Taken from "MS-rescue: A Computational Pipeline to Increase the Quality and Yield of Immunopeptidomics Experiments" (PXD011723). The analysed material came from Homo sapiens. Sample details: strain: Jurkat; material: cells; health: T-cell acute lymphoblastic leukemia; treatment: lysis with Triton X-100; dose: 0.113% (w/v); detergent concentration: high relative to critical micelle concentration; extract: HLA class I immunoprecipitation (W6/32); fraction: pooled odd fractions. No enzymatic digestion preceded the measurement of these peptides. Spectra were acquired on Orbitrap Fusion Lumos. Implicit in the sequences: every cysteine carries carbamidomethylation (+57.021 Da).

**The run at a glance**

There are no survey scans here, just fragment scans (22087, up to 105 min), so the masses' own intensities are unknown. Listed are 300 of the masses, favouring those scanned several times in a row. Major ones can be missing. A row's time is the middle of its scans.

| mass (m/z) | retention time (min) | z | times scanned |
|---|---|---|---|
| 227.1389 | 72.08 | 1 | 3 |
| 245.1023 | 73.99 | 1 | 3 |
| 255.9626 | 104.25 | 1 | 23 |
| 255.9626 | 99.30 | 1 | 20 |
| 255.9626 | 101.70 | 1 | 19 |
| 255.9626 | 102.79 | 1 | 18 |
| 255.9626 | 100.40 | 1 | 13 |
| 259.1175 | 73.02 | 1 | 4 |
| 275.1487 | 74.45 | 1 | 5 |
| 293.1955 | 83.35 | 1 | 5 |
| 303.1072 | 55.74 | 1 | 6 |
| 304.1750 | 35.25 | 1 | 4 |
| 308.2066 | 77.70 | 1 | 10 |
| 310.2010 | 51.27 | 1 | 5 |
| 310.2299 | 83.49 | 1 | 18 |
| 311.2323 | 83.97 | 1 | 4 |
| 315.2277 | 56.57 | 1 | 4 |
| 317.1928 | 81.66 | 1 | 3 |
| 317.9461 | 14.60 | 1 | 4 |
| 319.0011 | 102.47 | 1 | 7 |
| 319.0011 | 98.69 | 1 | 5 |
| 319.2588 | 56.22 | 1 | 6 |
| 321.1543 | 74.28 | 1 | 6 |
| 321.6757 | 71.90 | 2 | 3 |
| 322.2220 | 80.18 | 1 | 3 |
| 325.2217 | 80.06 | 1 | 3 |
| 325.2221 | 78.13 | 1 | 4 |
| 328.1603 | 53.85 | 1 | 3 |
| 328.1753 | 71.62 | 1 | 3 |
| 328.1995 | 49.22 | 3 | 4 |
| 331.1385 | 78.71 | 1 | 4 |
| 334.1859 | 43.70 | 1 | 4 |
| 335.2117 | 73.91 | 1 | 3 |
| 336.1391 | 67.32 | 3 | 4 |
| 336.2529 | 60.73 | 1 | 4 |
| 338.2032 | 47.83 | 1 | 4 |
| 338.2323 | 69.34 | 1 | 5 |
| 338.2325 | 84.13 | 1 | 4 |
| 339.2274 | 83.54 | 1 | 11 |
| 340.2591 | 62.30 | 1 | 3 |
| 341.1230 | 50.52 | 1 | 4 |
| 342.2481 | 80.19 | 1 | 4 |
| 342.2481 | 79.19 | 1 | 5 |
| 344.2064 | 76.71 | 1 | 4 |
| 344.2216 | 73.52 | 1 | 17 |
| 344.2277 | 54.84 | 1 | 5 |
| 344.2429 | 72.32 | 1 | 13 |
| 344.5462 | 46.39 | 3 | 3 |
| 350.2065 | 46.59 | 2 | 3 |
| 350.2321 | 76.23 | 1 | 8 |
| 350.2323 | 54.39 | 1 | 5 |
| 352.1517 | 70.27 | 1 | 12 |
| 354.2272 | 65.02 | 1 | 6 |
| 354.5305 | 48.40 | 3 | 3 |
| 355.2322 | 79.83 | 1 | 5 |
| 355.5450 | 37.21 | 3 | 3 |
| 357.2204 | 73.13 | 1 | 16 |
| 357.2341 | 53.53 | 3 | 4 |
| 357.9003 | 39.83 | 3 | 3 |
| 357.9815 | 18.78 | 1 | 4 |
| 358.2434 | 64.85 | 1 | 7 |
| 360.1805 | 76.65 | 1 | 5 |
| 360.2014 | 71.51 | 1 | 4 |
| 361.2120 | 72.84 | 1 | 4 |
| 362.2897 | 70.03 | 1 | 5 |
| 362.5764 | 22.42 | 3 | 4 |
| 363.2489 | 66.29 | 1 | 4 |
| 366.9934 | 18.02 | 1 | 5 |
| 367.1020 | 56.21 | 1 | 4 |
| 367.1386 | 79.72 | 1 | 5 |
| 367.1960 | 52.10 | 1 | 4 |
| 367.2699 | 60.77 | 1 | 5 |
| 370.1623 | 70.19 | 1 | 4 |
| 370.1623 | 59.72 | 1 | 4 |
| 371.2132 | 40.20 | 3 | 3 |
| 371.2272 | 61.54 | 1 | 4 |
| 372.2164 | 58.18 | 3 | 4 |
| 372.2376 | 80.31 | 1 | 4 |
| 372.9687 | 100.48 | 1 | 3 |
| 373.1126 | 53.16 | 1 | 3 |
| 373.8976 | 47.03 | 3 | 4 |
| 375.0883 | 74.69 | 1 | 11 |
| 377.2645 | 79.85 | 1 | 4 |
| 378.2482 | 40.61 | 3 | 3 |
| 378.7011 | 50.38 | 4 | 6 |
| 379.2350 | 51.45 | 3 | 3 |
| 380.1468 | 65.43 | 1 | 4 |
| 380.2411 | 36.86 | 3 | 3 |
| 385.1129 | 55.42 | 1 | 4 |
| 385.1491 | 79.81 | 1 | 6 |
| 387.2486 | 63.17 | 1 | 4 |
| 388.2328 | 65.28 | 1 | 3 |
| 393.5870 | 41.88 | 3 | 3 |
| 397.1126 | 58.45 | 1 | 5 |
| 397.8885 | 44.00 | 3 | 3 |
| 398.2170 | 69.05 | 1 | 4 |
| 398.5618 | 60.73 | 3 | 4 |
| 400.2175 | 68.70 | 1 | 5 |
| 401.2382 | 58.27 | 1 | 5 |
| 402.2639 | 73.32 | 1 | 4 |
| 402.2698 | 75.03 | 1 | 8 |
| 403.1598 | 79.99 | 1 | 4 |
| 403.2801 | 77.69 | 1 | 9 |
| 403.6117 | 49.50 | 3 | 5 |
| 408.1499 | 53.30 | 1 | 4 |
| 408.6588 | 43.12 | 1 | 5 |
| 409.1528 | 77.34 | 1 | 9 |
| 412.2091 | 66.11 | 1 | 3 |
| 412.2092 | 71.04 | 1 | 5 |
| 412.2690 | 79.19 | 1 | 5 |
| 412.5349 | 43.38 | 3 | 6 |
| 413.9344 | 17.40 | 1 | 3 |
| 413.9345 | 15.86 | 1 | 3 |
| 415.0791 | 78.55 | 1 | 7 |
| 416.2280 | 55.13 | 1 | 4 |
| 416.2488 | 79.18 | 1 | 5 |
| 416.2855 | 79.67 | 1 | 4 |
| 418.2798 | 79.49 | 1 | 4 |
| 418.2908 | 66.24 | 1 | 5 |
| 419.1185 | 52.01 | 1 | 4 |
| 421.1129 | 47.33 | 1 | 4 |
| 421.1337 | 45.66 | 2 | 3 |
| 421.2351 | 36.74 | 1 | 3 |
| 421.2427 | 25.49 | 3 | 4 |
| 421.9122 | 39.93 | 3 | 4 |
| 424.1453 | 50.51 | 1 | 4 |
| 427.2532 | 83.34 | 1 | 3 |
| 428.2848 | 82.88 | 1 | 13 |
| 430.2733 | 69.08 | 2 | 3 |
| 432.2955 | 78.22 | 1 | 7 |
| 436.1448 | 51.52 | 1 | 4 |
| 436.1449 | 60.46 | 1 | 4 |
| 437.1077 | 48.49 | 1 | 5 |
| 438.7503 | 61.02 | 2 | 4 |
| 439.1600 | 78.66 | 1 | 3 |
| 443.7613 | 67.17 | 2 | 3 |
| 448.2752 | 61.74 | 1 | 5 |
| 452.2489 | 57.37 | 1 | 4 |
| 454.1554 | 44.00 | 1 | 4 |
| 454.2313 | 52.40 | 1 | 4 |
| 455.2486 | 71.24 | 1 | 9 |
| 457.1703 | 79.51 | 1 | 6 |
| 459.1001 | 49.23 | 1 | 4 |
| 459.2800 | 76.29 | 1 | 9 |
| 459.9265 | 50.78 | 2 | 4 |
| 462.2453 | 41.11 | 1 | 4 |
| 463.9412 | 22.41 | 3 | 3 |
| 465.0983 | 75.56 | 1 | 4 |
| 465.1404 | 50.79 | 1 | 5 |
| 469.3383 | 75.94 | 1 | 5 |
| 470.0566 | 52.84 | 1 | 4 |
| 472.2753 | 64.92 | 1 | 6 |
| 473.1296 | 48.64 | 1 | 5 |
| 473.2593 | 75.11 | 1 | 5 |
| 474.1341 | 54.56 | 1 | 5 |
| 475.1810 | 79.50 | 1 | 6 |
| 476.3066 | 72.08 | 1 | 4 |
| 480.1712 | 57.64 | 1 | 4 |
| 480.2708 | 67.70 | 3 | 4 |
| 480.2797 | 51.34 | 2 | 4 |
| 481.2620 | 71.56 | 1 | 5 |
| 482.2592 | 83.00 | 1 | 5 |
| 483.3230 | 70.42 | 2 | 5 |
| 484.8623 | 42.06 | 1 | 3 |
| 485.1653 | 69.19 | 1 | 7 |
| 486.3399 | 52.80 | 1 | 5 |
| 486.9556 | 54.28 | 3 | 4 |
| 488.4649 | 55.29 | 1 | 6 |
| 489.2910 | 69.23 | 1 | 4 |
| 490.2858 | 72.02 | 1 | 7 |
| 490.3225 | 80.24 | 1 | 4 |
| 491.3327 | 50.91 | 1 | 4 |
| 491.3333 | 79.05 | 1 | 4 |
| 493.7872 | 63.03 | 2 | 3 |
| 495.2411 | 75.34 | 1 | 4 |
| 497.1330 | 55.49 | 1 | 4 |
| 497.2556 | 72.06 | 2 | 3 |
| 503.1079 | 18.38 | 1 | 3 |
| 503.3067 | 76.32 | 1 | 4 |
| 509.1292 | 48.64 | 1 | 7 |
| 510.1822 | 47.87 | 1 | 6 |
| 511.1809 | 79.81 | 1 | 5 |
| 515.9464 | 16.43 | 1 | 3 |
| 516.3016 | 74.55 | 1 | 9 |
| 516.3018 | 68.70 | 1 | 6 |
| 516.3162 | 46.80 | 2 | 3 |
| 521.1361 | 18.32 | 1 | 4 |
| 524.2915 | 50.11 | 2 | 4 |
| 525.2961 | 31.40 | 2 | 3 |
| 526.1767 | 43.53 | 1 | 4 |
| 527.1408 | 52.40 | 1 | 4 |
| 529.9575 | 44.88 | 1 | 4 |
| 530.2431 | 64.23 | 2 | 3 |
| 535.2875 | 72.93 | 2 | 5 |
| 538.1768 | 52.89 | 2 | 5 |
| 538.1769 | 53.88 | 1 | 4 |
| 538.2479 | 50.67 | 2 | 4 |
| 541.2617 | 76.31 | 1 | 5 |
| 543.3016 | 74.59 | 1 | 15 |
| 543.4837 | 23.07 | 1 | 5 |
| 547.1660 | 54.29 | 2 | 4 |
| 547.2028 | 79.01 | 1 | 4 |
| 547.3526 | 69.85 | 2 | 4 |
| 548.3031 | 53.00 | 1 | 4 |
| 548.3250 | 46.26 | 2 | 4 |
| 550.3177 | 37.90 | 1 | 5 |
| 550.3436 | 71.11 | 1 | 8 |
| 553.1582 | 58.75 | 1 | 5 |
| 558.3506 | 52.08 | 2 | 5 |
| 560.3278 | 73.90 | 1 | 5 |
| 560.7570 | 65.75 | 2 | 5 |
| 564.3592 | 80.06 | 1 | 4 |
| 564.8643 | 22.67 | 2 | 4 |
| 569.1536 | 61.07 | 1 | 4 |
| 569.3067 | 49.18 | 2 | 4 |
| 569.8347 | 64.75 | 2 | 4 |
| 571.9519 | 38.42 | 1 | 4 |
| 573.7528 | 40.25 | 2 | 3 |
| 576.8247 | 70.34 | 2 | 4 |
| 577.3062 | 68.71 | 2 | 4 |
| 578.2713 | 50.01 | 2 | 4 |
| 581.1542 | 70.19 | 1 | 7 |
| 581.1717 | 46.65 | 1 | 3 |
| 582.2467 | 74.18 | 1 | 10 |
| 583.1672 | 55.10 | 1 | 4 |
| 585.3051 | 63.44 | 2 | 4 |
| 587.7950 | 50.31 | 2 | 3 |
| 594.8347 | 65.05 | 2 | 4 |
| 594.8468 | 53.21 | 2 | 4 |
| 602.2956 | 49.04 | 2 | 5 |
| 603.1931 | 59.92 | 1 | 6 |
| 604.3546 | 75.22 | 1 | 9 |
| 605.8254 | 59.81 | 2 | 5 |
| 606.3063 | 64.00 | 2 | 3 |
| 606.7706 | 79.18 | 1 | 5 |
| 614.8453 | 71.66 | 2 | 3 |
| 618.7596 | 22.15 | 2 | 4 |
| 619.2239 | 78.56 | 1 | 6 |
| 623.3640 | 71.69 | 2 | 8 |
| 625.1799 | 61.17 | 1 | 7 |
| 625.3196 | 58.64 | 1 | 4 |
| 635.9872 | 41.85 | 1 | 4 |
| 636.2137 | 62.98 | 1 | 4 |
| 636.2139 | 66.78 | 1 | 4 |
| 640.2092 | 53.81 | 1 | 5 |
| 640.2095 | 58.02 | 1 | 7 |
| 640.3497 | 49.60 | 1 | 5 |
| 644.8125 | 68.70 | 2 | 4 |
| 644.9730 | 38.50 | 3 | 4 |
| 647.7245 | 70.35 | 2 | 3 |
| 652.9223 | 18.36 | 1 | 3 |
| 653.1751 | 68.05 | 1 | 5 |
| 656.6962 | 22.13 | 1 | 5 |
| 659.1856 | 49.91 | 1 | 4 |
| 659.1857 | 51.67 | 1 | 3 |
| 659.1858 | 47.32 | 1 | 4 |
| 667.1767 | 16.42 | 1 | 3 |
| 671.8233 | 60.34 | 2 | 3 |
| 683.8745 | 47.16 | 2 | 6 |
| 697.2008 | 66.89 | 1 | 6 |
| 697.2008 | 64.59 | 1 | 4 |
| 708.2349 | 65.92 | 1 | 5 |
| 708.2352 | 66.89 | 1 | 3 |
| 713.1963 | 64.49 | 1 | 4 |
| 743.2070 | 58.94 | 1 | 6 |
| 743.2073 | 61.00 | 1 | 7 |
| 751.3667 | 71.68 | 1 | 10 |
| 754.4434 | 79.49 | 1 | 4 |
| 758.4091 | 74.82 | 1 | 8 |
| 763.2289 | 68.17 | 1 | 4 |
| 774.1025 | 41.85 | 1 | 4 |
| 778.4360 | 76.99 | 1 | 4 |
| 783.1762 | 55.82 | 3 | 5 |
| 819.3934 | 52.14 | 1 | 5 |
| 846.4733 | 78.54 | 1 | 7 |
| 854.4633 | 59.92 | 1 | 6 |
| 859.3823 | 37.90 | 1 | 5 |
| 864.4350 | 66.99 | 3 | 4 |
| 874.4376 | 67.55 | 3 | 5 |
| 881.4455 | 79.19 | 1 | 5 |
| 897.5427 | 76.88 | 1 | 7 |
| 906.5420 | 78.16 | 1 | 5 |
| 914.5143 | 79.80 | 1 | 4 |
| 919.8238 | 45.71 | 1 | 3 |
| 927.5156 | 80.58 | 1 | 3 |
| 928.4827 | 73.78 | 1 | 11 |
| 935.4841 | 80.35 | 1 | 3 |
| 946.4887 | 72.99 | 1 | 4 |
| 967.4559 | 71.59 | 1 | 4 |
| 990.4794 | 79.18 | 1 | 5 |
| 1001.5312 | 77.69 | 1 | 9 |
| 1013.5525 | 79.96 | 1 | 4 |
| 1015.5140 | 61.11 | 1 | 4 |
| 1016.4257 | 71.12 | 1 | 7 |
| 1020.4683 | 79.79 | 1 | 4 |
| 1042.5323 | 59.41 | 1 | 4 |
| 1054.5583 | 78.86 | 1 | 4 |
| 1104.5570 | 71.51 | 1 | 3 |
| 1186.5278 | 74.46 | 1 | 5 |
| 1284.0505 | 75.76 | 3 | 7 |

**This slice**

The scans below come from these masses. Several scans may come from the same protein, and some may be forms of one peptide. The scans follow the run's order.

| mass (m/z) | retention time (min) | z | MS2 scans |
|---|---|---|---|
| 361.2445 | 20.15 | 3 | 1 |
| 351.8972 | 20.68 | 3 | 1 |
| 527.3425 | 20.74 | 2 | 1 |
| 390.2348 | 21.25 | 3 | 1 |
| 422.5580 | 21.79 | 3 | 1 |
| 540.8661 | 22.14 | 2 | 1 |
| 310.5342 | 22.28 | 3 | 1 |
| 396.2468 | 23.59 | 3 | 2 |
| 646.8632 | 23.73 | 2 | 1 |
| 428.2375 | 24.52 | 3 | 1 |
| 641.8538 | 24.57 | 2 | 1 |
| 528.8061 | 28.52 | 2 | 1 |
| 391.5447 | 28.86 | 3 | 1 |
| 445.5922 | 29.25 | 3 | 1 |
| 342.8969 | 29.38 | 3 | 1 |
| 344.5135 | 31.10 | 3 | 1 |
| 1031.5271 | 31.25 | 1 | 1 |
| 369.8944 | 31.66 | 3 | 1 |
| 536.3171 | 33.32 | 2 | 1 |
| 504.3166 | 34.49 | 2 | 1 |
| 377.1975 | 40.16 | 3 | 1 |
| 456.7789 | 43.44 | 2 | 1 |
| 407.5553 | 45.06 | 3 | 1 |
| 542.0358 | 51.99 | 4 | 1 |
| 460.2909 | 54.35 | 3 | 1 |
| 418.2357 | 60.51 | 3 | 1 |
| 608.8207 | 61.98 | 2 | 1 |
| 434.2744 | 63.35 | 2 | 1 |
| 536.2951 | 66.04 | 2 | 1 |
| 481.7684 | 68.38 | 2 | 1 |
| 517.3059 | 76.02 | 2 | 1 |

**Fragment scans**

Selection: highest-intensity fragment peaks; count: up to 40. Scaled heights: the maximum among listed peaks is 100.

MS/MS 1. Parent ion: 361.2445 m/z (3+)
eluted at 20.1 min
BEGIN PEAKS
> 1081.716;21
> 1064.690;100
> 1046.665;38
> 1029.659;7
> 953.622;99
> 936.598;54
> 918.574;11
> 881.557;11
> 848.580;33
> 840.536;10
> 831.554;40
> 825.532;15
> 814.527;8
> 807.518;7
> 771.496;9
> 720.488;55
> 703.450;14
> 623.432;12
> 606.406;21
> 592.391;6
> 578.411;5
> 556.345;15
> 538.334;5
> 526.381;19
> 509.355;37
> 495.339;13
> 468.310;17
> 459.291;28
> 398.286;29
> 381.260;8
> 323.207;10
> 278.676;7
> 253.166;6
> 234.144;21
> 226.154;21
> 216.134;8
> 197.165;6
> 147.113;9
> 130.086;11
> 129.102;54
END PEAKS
Annotated peaks:
147.113  y1+
234.144  y2+
459.291  y4+
556.345  y5+
278.676  y5++
840.536  y7+
953.622  y8+
398.286  b3+
526.381  b4+
623.432  b5+
720.488  b6+
848.580  b7+
468.310  b8++
129.102  y1-H2O+
130.086  y1-NH3+
216.134  y2-H2O+
538.334  y5-H2O+
936.598  y8-NH3+
381.260  b3-NH3+
509.355  b4-NH3+
606.406  b5-NH3+
831.554  b7-NH3+
1081.716  parent+
226.154  int(KP)
323.207  int(KPP)
495.339  int(IRKP)
Proposed peptide: KIRKPPKSK (99%)

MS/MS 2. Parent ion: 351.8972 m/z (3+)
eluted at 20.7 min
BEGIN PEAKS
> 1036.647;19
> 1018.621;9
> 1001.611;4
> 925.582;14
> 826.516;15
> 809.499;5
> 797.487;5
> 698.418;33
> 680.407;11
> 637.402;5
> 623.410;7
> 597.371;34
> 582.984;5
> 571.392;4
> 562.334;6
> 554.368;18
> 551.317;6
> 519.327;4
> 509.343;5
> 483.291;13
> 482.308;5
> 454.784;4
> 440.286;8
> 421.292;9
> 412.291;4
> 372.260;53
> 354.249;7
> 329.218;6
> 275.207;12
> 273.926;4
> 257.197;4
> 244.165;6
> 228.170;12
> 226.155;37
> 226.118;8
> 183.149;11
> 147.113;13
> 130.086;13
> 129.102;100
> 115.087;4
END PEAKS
Annotated peaks:
147.113  y1+
275.207  y2+
372.260  y3+
597.371  y5+
698.418  y6+
826.516  y7+
925.582  y8+
228.170  b2+
554.368  b5+
129.102  y1-H2O+
130.086  y1-NH3+
257.197  y2-H2O+
354.249  y3-H2O+
482.308  y4-H2O+
483.291  y4-NH3+
680.407  y6-H2O+
454.784  y8-NH3++
440.286  b4-NH3+
226.118  int(PQ)
226.155  int(PK)
329.218  int(VKT)
Proposed peptide: KVKTPQPKK (99%)

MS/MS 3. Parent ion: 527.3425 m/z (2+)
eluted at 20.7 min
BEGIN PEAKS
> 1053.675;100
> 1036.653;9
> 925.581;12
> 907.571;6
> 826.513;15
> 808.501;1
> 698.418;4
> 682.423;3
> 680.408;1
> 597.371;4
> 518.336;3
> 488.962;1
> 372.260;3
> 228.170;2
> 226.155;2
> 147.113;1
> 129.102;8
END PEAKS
Same neutral mass as scan 2, at another charge and at about the same time. Recurring here: that scan's b2+, y1+, y3+, y5+, y6+, y7+ and y8+.
Annotated peaks:
147.113  y1+
372.260  y3+
597.371  y5+
698.418  y6+
826.513  y7+
925.581  y8+
228.170  b2+
682.423  b6+
907.571  b8+
129.102  y1-H2O+
680.408  y6-H2O+
808.501  y7-H2O+
518.336  parent-H2O++
1053.675  parent+
Proposed peptide: KVKTPQPKK (99%)

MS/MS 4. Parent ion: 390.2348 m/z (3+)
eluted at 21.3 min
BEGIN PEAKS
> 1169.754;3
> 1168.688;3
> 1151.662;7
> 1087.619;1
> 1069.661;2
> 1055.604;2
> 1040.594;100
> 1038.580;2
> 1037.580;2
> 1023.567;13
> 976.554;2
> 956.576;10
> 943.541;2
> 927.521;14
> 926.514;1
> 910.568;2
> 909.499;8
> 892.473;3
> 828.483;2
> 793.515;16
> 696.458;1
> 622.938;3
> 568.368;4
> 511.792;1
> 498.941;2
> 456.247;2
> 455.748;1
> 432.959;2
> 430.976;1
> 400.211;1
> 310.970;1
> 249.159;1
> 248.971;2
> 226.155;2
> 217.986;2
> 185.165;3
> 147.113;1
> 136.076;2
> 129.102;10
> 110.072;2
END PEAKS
Annotated peaks:
943.541  y7+
1040.594  y8+
226.155  b2+
909.499  b7+
926.514  y7-NH3+
1023.567  y8-NH3+
511.792  y8-H2O++
892.473  b7-NH3+
1168.688  parent+
Proposed peptide: KPNRERQKL (99%)

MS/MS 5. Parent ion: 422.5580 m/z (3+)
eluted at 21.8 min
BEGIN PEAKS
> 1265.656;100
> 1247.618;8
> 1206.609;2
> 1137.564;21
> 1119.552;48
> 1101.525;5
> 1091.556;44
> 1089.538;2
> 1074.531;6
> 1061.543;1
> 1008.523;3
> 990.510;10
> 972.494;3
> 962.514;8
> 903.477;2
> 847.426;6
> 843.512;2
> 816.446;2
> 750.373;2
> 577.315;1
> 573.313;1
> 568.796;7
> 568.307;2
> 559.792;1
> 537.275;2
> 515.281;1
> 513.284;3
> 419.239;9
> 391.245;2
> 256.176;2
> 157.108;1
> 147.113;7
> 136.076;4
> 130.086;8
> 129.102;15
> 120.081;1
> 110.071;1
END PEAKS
Annotated peaks:
147.113  y1+
750.373  y7+
847.426  y8+
256.176  b2+
419.239  b3+
573.313  b5+
816.446  b7+
903.477  b8+
990.510  b9+
1119.552  b10+
129.102  y1-H2O+
130.086  y1-NH3+
972.494  b9-H2O+
391.245  a3+
962.514  a9+
1091.556  a10+
1265.656  parent+
136.076  imm(Y)
Proposed peptide: RVYPGSRSSEK (99%)

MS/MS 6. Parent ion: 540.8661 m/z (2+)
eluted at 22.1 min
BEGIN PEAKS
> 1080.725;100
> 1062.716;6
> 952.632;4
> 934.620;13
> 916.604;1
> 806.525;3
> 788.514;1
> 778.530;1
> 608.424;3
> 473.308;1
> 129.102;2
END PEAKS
Annotated peaks:
473.308  y4+
608.424  b5+
806.525  b7+
934.620  b8+
129.102  y1-H2O+
788.514  b7-H2O+
916.604  b8-H2O+
778.530  a7+
1080.725  parent+
Proposed peptide: RIKPLPTKK (90%)

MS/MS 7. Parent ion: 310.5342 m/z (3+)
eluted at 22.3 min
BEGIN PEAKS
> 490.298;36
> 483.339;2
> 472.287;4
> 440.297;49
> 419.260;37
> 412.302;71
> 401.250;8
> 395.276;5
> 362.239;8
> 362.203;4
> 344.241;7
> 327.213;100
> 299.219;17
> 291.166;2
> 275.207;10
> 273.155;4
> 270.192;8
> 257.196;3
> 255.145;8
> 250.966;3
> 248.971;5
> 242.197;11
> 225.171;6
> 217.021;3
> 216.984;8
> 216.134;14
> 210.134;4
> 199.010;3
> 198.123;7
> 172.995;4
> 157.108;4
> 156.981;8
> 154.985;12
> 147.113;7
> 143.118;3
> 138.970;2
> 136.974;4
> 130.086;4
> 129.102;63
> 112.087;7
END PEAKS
Annotated peaks:
147.113  y1+
275.207  y2+
362.239  y3+
419.260  y4+
210.134  y4++
490.298  y5+
270.192  b2+
327.213  b3+
440.297  b4+
129.102  y1-H2O+
130.086  y1-NH3+
257.196  y2-H2O+
401.250  y4-H2O+
472.287  y5-H2O+
242.197  a2+
299.219  a3+
412.302  a4+
198.123  int(SK-H2O)
216.134  int(SK)
255.145  int(GSK-H2O)
273.155  int(GSK)
112.087  imm(R-NH3)
Proposed peptide: RIGIAGSKK (99%)

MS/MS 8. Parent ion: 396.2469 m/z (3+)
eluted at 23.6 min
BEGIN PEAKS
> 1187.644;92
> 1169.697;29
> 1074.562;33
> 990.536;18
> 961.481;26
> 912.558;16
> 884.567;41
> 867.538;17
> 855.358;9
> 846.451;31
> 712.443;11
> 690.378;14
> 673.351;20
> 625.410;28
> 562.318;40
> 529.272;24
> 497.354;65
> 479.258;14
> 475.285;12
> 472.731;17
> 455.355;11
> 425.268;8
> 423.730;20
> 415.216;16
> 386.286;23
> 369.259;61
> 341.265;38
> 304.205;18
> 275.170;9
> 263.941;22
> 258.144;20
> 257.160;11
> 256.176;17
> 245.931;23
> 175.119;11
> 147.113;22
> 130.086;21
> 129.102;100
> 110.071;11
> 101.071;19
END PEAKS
Annotated peaks:
147.113  y1+
275.170  y2+
475.285  y4+
562.318  y5+
690.378  y6+
256.176  b2+
369.259  b3+
497.354  b4+
625.410  b5+
712.443  b6+
912.558  b8+
129.102  y1-H2O+
130.086  y1-NH3+
257.160  y2-H2O+
258.144  y2-NH3+
673.351  y6-NH3+
304.205  b5-H2O++
341.265  a3+
884.567  a8+
101.071  imm(Q)
Proposed peptide: RVIKQSSLQK (99%)

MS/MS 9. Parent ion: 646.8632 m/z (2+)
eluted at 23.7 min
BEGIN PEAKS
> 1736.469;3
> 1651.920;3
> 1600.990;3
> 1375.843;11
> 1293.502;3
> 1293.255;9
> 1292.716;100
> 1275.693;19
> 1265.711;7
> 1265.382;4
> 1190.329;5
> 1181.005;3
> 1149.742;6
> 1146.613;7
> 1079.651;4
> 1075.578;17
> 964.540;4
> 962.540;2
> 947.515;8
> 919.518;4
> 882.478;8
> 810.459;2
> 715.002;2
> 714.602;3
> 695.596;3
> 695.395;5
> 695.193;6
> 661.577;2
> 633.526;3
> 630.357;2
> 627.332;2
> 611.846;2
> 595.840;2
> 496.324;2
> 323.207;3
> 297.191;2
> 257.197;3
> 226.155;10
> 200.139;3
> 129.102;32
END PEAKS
Annotated peaks:
810.459  b7+
947.515  b8+
1075.578  b9+
1146.613  b10+
129.102  y1-H2O+
200.139  y2-H2O+
919.518  a8+
1292.716  parent+
Proposed peptide: RINVVNNHQAK (90%)

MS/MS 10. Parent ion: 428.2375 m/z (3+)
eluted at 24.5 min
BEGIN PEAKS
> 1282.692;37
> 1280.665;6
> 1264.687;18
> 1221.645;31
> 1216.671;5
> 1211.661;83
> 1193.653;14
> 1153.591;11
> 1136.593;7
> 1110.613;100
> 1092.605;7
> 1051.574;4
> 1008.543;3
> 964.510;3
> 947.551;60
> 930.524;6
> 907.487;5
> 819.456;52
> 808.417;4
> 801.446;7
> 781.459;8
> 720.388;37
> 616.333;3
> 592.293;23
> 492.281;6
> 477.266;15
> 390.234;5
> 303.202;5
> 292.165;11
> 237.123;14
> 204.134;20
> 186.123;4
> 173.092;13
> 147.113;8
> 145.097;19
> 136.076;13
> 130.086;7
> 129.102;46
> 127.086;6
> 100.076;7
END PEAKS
Annotated peaks:
147.113  y1+
204.134  y2+
303.202  y3+
390.234  y4+
477.266  y5+
592.293  y6+
720.388  y7+
819.456  y8+
947.551  y9+
1110.613  y10+
1211.661  y11+
173.092  b2+
1136.593  b11+
129.102  y1-H2O+
130.086  y1-NH3+
186.123  y2-H2O+
801.446  y8-H2O+
930.524  y9-NH3+
1092.605  y10-H2O+
1193.653  y11-H2O+
145.097  a2+
1282.692  parent+
292.165  int(YK)
492.281  int(TYKV)
136.076  imm(Y)
Proposed peptide: ATYKVKDSSVGK (99%)

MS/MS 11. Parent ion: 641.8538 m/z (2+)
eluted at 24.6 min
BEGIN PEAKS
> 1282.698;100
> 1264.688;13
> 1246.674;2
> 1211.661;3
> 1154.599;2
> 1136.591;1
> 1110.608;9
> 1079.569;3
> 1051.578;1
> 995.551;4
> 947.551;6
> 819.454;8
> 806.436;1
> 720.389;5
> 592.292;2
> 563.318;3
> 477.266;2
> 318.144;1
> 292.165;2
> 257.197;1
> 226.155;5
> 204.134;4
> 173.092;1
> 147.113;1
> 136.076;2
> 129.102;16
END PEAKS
The same neutral mass as scan 10, at another charge and at about the same time. The peaks in common include scan 10's y2+, y5+, y6+, y7+, y8+, y9+, y10+ and y11+.
Annotated peaks:
147.113  y1+
204.134  y2+
477.266  y5+
592.292  y6+
720.389  y7+
819.454  y8+
947.551  y9+
1110.608  y10+
1211.661  y11+
173.092  b2+
563.318  b5+
806.436  b7+
1079.569  b10+
1136.591  b11+
129.102  y1-H2O+
318.144  b3-H2O+
1051.578  a10+
1282.698  parent+
136.076  imm(Y)
Proposed peptide: ATYKVKDSSVGK (99%)

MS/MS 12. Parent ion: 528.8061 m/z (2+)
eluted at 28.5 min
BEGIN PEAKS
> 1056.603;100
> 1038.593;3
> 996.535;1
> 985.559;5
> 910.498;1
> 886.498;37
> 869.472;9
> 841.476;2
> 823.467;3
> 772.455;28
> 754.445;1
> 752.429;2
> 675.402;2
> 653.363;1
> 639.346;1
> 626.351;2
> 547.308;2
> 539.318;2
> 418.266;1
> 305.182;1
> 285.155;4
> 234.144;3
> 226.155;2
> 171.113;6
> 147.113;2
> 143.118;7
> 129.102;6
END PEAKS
Annotated peaks:
147.113  y1+
234.144  y2+
305.182  y3+
418.266  y4+
547.308  y5+
675.402  y6+
772.455  y7+
886.498  y8+
985.559  y9+
171.113  b2+
285.155  b3+
639.346  b6+
752.429  b7+
823.467  b8+
910.498  b9+
129.102  y1-H2O+
754.445  y7-H2O+
869.472  y8-NH3+
143.118  a2+
1056.603  parent+
226.155  int(PK)
539.318  int(PKEIA)
626.351  int(PKEIAS)
Proposed peptide: AVNPKEIASK (99%)

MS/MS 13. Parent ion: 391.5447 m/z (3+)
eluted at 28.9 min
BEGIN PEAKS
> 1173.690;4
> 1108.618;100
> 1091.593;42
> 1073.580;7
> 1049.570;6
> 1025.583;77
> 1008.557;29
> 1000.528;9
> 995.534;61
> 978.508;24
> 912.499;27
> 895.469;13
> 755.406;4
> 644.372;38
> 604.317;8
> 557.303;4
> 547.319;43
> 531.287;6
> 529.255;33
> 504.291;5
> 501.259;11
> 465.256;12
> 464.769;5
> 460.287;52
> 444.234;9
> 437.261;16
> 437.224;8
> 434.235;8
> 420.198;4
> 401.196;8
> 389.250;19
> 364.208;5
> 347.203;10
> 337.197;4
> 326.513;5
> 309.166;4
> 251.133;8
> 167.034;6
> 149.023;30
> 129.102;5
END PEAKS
Annotated peaks:
389.250  y3+
460.287  y4+
547.319  y5+
644.372  y6+
464.769  y8++
1025.583  y9+
401.196  b3+
529.255  b4+
755.406  y7-NH3+
1008.557  y9-NH3+
504.291  y9-H2O++
337.197  b3-CH4SO+
465.256  b4-CH4SO+
501.259  a4+
Proposed peptide: M[+15.9949]PRQPSATRL (99%)

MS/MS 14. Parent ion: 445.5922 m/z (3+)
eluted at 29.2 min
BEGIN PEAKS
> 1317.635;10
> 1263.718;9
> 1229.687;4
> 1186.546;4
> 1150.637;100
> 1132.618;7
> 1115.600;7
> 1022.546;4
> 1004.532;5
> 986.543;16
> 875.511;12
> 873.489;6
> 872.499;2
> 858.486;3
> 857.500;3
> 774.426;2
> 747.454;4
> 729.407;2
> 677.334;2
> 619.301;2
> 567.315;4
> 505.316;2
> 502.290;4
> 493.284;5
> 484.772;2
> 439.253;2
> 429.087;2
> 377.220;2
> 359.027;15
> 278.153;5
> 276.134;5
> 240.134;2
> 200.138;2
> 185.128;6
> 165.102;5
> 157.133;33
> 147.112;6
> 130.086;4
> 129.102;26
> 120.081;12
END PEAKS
Annotated peaks:
147.112  y1+
278.153  y2+
377.220  y3+
505.316  y4+
747.454  y6+
875.511  y7+
502.290  y8++
1150.637  y9+
1263.718  y10+
185.128  b2+
129.102  y1-H2O+
130.086  y1-NH3+
858.486  y7-NH3+
986.543  y8-NH3+
567.315  y9-NH3++
157.133  a2+
276.134  int(FQ)
120.081  imm(F)
Proposed peptide: AIFQQNKKVMK (99%)

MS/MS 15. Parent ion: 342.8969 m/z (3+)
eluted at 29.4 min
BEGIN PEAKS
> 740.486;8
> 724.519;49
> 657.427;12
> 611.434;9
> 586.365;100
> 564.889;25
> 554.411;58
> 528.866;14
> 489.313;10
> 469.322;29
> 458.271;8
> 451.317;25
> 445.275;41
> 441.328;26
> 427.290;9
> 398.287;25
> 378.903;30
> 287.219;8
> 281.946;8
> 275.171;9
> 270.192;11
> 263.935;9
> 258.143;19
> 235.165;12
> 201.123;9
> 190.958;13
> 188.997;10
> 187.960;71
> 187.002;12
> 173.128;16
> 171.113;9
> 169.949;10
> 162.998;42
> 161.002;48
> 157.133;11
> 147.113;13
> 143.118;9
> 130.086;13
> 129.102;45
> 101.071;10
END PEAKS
Annotated peaks:
147.113  y1+
275.171  y2+
445.275  y4+
270.192  b2+
398.287  b3+
469.322  b4+
235.165  b4++
129.102  y1-H2O+
130.086  y1-NH3+
258.143  y2-NH3+
451.317  b4-H2O+
441.328  a4+
101.071  imm(Q)
Proposed peptide: RLKAIGLQK (99%)

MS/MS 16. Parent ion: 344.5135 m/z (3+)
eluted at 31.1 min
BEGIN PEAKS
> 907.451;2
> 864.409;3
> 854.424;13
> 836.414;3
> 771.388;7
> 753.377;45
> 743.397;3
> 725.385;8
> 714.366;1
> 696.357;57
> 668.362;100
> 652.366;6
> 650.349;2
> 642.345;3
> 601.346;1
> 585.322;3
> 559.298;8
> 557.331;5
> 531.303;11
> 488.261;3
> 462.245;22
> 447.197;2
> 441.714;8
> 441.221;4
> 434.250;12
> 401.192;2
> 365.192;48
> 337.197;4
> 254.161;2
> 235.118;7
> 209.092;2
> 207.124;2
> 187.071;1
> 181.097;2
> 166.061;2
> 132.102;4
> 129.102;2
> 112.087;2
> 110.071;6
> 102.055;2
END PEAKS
Annotated peaks:
132.102  y1+
714.366  b6+
771.388  b7+
209.092  b2-H2O+
365.192  b3-H2O+
462.245  b4-H2O+
559.298  b5-H2O+
696.357  b6-H2O+
753.377  b7-H2O+
441.714  b8-H2O++
102.055  a1+
743.397  a7+
187.071  int(GE)
207.124  int(PH-CO)
235.118  int(PH)
254.161  int(PR)
585.322  int(PRPPH)
642.345  int(PRPPHG)
110.071  imm(H)
112.087  imm(R-NH3)
Proposed peptide: EPRPPHGEL (90%)

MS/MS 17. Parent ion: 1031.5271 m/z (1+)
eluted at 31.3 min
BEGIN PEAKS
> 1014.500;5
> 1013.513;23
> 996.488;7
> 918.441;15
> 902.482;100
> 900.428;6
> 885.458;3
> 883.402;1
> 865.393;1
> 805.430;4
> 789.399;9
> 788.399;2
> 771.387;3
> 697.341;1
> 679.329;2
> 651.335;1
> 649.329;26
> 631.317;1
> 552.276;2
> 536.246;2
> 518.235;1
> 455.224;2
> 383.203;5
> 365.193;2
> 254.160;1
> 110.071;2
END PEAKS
Annotated peaks:
455.224  y4+
552.276  y5+
649.329  y6+
805.430  y7+
902.482  y8+
383.203  b3+
771.387  b7+
900.428  b8+
631.317  y6-H2O+
788.399  y7-NH3+
885.458  y8-NH3+
697.341  b6-NH3+
883.402  b8-NH3+
1013.513  parent-H2O+
1014.500  parent-NH3+
254.160  int(PR)
518.235  int(PPHGE)
110.071  imm(H)
Proposed peptide: EPRPPHGEL (99%)

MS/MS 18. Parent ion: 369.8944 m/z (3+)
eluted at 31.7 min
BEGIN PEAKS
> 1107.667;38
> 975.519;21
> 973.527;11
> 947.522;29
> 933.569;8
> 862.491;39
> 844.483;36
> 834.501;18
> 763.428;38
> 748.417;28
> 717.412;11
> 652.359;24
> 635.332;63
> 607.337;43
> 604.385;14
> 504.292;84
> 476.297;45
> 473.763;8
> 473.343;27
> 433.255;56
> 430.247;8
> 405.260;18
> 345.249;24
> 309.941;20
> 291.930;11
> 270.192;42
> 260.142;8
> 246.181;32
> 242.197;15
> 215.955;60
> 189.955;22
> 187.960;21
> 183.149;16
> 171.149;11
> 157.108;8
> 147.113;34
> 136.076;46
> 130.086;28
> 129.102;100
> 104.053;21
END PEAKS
Annotated peaks:
147.113  y1+
246.181  y2+
345.249  y3+
473.343  y4+
604.385  y5+
270.192  b2+
433.255  b3+
504.292  b4+
635.332  b5+
763.428  b6+
862.491  b7+
129.102  y1-H2O+
130.086  y1-NH3+
844.483  b7-H2O+
242.197  a2+
405.260  a3+
476.297  a4+
607.337  a5+
834.501  a7+
1107.667  parent+
260.142  int(MK)
430.247  int(AMKV)
104.053  imm(M)
136.076  imm(Y)
Proposed peptide: RIYAMKVVK (99%)

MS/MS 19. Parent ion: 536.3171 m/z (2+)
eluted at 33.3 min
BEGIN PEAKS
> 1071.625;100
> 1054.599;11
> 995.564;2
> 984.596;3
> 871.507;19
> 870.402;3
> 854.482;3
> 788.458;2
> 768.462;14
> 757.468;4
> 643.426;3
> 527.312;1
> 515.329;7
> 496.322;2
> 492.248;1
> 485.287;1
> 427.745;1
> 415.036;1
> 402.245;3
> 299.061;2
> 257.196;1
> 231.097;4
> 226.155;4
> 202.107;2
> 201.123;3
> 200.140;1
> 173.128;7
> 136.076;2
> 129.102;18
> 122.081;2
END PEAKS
Annotated peaks:
402.245  y3+
515.329  y4+
643.426  y5+
757.468  y6+
871.507  y7+
984.596  y8+
201.123  b2+
854.482  y7-NH3+
427.745  y7-NH3++
173.128  a2+
527.312  parent-H2O++
1071.625  parent+
Proposed peptide: SLNNKILNR (99%)

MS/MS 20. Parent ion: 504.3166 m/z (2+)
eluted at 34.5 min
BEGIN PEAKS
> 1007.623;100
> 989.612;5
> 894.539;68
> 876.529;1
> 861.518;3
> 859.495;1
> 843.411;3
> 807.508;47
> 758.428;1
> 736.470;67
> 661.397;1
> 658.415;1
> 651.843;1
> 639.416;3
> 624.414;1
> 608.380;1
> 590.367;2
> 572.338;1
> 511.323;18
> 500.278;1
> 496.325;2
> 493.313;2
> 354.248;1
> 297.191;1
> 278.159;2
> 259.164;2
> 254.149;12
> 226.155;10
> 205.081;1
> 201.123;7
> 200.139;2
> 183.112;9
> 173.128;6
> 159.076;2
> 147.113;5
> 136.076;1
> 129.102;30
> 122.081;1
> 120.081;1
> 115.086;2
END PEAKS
Annotated peaks:
147.113  y1+
511.323  y5+
639.416  y6+
736.470  y7+
807.508  y8+
894.539  y9+
201.123  b2+
861.518  b9+
129.102  y1-H2O+
876.529  y9-H2O+
183.112  b2-H2O+
254.149  b3-H2O+
173.128  a2+
1007.623  parent+
159.076  int(SA)
226.155  int(PK)
297.191  int(APK)
590.367  int(PKPGPL)
Proposed peptide: ISAPKPGPLK (99%)

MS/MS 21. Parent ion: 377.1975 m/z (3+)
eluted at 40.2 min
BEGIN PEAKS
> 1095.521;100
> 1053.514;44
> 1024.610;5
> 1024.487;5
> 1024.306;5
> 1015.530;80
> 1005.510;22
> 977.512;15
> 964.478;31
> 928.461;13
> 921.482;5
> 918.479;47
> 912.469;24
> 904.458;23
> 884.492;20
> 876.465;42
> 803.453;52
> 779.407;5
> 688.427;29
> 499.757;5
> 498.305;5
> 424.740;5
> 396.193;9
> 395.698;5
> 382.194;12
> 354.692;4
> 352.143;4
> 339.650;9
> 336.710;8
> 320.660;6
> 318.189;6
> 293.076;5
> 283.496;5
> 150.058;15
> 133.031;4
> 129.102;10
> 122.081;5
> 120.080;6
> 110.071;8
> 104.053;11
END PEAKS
Annotated peaks:
150.058  y1+
688.427  y5+
803.453  y6+
918.479  y7+
1015.530  y8+
499.757  y8-NH3++
104.053  imm(M)
Proposed peptide: NPDDRRIIM (99%)

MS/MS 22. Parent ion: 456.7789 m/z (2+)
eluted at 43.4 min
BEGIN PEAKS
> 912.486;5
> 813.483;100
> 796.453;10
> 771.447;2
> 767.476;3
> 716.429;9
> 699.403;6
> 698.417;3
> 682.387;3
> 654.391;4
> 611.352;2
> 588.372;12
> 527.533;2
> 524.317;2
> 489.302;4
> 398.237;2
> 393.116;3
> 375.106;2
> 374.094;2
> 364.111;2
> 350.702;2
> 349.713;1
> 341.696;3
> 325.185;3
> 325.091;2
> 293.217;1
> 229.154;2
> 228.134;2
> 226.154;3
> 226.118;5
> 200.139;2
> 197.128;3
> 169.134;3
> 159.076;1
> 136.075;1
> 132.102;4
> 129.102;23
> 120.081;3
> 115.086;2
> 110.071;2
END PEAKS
Annotated peaks:
132.102  y1+
489.302  y5+
588.372  y6+
716.429  y7+
813.483  y8+
197.128  b2+
325.185  b3+
698.417  y7-H2O+
699.403  y7-NH3+
349.713  y7-H2O++
796.453  y8-NH3+
398.237  y8-H2O++
169.134  a2+
159.076  int(AS)
200.139  int(KA)
226.118  int(PQ)
228.134  int(QV)
524.317  int(PQVKA)
611.352  int(PQVKAS)
Proposed peptide: VPQVKASAL (99%)

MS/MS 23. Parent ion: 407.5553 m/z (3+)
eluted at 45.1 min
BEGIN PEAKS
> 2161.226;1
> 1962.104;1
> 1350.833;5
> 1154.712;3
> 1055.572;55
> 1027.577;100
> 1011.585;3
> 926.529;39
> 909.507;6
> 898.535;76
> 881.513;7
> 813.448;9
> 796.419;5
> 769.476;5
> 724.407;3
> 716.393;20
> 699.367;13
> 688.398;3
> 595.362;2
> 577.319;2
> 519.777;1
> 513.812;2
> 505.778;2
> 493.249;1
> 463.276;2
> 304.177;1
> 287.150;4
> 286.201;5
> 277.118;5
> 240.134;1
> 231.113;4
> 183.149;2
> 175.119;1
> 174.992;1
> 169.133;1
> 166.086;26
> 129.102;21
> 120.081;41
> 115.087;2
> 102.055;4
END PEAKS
Annotated peaks:
166.086  y1+
304.177  b2+
716.393  b5+
813.448  b6+
926.529  b7+
1055.572  b8+
277.118  y2-H2O+
287.150  b2-NH3+
699.367  b5-NH3+
796.419  b6-NH3+
909.507  b7-NH3+
519.777  b8-NH3++
688.398  a5+
898.535  a7+
1027.577  a8+
102.055  imm(E)
120.081  imm(F)
Proposed peptide: FRQQRPLEF (99%)

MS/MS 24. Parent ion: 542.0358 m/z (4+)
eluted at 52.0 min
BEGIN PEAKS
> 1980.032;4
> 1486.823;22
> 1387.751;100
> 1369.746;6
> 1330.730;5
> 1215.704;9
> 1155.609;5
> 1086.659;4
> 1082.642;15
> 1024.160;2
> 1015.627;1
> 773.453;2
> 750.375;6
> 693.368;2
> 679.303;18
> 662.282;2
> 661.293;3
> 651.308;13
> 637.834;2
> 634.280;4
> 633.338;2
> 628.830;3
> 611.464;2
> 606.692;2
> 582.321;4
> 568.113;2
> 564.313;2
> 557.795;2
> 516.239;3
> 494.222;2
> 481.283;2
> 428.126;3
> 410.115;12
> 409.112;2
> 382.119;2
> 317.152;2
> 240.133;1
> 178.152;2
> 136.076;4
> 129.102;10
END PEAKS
Annotated peaks:
1015.627  y9+
1086.659  y10+
1215.704  y11+
1330.730  y12+
1387.751  y13+
1486.823  y14+
1980.032  y18+
516.239  b5+
679.303  b6+
1369.746  y13-H2O+
661.293  b6-H2O+
662.282  b6-NH3+
651.308  a6+
494.222  int(KDSY)
136.076  imm(Y)
Proposed peptide: GQKDSYVGDEAQSKRGILTL (90%)

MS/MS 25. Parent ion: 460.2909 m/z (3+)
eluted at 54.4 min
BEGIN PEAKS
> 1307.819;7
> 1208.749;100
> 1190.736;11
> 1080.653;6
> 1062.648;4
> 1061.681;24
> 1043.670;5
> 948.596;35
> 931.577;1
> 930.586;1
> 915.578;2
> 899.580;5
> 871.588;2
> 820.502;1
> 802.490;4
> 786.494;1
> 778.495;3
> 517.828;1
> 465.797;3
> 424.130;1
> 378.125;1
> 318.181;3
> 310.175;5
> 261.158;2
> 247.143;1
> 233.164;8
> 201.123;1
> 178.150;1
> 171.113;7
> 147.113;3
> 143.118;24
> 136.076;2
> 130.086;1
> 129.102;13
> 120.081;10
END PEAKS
Annotated peaks:
147.113  y1+
310.175  y2+
778.495  y6+
948.596  y8+
1061.681  y9+
1208.749  y10+
1307.819  y11+
171.113  b2+
318.181  b3+
129.102  y1-H2O+
130.086  y1-NH3+
931.577  y8-NH3+
143.118  a2+
233.164  int(FL-CO)
247.143  int(VF)
261.158  int(FL)
120.081  imm(F)
136.076  imm(Y)
Proposed peptide: AVFLGLARKIYK (99%)

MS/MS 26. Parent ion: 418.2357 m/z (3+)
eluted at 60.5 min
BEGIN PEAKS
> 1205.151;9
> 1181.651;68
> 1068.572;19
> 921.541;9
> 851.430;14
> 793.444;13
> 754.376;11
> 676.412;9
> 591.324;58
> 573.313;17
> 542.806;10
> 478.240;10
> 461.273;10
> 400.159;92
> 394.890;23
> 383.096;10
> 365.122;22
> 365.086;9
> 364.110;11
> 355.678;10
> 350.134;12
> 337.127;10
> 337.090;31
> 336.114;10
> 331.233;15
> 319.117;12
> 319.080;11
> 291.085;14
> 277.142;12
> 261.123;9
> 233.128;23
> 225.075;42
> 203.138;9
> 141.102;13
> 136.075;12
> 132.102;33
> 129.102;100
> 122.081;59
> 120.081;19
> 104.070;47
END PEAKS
Annotated peaks:
132.102  y1+
203.138  y2+
331.233  y3+
793.444  y7+
921.541  y8+
461.273  y8++
542.806  y9++
1181.651  y10+
141.102  a2+
350.134  int(SDF)
120.081  imm(F)
136.075  imm(Y)
Proposed peptide: APYKSDFLKAL (99%)

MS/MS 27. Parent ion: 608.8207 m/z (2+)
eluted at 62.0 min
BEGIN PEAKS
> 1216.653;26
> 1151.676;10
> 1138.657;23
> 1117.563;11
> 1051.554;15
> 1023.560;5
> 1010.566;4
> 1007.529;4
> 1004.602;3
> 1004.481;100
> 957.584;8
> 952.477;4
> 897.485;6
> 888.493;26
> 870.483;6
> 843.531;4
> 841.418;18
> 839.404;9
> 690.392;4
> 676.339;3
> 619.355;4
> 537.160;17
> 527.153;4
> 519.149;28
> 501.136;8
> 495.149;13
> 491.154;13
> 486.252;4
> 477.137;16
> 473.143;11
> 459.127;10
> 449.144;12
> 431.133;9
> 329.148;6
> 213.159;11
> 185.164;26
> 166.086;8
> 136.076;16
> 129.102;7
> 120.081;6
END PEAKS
Annotated peaks:
166.086  y1+
329.148  y2+
841.418  y7+
1004.481  y8+
1117.563  y9+
213.159  b2+
619.355  b5+
690.392  b6+
888.493  b8+
1051.554  b9+
870.483  b8-H2O+
185.164  a2+
1023.560  a9+
120.081  imm(F)
136.076  imm(Y)
Proposed peptide: VLYSRAPTYF (99%)

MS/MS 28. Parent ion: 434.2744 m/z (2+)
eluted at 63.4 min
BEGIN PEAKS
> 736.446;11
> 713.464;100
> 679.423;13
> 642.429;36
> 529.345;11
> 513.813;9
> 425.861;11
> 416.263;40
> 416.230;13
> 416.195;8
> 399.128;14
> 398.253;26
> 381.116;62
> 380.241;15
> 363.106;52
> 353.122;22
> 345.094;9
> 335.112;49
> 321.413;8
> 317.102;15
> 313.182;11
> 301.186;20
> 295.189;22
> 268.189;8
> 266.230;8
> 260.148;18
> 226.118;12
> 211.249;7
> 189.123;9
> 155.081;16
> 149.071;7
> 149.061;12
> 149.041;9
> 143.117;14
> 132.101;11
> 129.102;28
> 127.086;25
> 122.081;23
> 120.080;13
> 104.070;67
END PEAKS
Annotated peaks:
132.101  y1+
189.123  y2+
529.345  y5+
642.429  y6+
713.464  y7+
155.081  b2+
226.118  b3+
679.423  b7+
736.446  b8+
127.086  a2+
398.253  int(RLAG)
Proposed peptide: GPALRLAGL (99%)

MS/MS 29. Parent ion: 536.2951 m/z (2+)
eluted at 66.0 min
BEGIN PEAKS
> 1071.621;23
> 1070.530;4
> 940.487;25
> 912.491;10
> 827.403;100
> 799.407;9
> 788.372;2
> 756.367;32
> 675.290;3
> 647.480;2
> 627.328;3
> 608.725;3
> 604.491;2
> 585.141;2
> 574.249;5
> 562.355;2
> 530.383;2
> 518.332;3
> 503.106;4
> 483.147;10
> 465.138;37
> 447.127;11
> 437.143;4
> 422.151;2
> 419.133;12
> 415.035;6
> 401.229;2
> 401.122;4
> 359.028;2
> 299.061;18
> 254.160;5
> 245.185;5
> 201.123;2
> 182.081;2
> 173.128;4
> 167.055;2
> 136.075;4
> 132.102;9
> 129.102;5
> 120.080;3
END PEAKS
Annotated peaks:
132.102  y1+
245.185  y2+
254.160  b2+
401.229  b3+
627.328  b5+
756.367  b6+
827.403  b7+
940.487  b8+
799.407  a7+
912.491  a8+
120.080  imm(F)
Proposed peptide: RPFPEEAIL (99%)

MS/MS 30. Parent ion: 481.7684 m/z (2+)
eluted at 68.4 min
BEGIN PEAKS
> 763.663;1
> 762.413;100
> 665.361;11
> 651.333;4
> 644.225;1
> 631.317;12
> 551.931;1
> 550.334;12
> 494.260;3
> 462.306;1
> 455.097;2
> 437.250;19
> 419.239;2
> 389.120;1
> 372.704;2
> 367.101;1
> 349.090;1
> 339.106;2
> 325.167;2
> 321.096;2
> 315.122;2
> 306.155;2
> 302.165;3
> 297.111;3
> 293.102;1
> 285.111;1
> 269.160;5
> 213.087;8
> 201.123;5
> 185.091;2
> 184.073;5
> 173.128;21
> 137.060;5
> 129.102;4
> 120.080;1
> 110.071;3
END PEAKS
Annotated peaks:
269.160  y2+
437.250  y4+
550.334  y5+
665.361  y6+
762.413  y7+
201.123  b2+
419.239  y4-H2O+
372.704  y7-H2O++
173.128  a2+
185.091  int(PD-CO)
213.087  int(PD)
306.155  int(PAH)
494.260  int(PDIPA)
631.317  int(PDIPAH)
110.071  imm(H)
Proposed peptide: SLPDIPAHL (99%)

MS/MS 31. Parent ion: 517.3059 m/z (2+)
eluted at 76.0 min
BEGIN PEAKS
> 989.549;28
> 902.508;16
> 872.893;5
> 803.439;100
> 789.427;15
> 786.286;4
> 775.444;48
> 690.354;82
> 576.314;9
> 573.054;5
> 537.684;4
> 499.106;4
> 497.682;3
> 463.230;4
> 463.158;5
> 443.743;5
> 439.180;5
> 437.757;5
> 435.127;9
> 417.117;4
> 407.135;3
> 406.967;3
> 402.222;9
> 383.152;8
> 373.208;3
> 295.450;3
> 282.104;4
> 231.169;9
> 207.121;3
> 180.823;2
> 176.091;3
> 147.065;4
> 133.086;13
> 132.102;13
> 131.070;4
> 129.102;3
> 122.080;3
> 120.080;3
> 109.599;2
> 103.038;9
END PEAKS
Annotated peaks:
132.102  y1+
231.169  y2+
463.230  b4+
576.314  b5+
690.354  b6+
803.439  b7+
402.222  b7++
902.508  b8+
775.444  a7+
Proposed peptide: LPDHINIVL (95%)

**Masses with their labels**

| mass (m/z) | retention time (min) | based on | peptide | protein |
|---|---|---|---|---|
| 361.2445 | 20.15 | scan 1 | KIRKPPKSK | RPP38 |
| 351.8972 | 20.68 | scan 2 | KVKTPQPKK | H1-3 |
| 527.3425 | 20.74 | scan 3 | KVKTPQPKK | H1-3 |
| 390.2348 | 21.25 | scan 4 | KPNRERQKL | ITPR3 (or a close relative) |
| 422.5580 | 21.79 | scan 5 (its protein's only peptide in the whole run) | RVYPGSRSSEK | MAPKBP1 (rests on one peptide) |
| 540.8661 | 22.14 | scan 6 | RIKPLPTKK | KDM1A |
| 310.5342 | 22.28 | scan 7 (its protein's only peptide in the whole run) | RIGIAGSKK | NFAT5 (rests on one peptide) |
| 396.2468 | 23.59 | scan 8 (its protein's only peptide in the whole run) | RVIKQSSLQK | GNL2 (rests on one peptide) |
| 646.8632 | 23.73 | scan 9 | RINVVNNHQAK | POLDIP3 |
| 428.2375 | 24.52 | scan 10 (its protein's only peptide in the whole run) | ATYKVKDSSVGK | MLLT11 (rests on one peptide) |
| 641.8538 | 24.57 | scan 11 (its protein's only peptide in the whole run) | ATYKVKDSSVGK | MLLT11 (rests on one peptide) |
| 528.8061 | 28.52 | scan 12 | AVNPKEIASK | SMC4 |
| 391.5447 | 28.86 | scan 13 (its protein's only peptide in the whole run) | M[+15.9949]PRQPSATRL | MZT2A (or a close relative) (rests on one peptide) |
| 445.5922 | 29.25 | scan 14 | AIFQQNKKVMK | ZBED4 |
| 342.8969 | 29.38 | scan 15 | RLKAIGLQK | RPP38 |
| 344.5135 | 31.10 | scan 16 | EPRPPHGEL | TYMS |
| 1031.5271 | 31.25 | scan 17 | EPRPPHGEL | TYMS |
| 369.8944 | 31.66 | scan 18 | RIYAMKVVK | PRKCI |
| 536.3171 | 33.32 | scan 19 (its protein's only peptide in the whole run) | SLNNKILNR | RMI1 (rests on one peptide) |
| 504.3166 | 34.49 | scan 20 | ISAPKPGPLK | CKAP5 |
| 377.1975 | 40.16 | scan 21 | NPDDRRIIM | TYMS |
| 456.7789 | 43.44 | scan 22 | VPQVKASAL | TM7SF3 |
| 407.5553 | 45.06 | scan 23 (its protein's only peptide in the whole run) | FRQQRPLEF | MLF2 (rests on one peptide) |
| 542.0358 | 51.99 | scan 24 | GQKDSYVGDEAQSKRGILTL | ACTG1 (or a close relative) |
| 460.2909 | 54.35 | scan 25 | AVFLGLARKIYK | FDPS |
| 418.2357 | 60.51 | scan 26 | APYKSDFLKAL | GLTP |
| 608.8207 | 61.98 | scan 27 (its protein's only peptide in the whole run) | VLYSRAPTYF | CRLF3 (rests on one peptide) |
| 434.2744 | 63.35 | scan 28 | GPALRLAGL | RTKN2 |
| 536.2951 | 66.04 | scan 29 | RPFPEEAIL | TM7SF3 |
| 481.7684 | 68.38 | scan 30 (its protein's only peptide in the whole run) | SLPDIPAHL | MED14 (rests on one peptide) |
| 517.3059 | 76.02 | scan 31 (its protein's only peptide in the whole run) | LPDHINIVL | NUDCD1 (rests on one peptide) |

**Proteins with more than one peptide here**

- Scans 1 and 15: 2 peptides of Ribonuclease P protein subunit p38 (RPP38, P78345). These scans cover residues 51-59 and 270-278 of its 283 residues.
- Scans 16, 17 and 21: 2 peptides of Thymidylate synthase (TYMS, P04818). These scans cover residues 23-31 and 171-179 of its 313 residues.
- Scans 22 and 29: 2 peptides of Transmembrane 7 superfamily member 3 (TM7SF3, Q9NS93). These scans cover residues 47-55 and 221-229 of its 570 residues.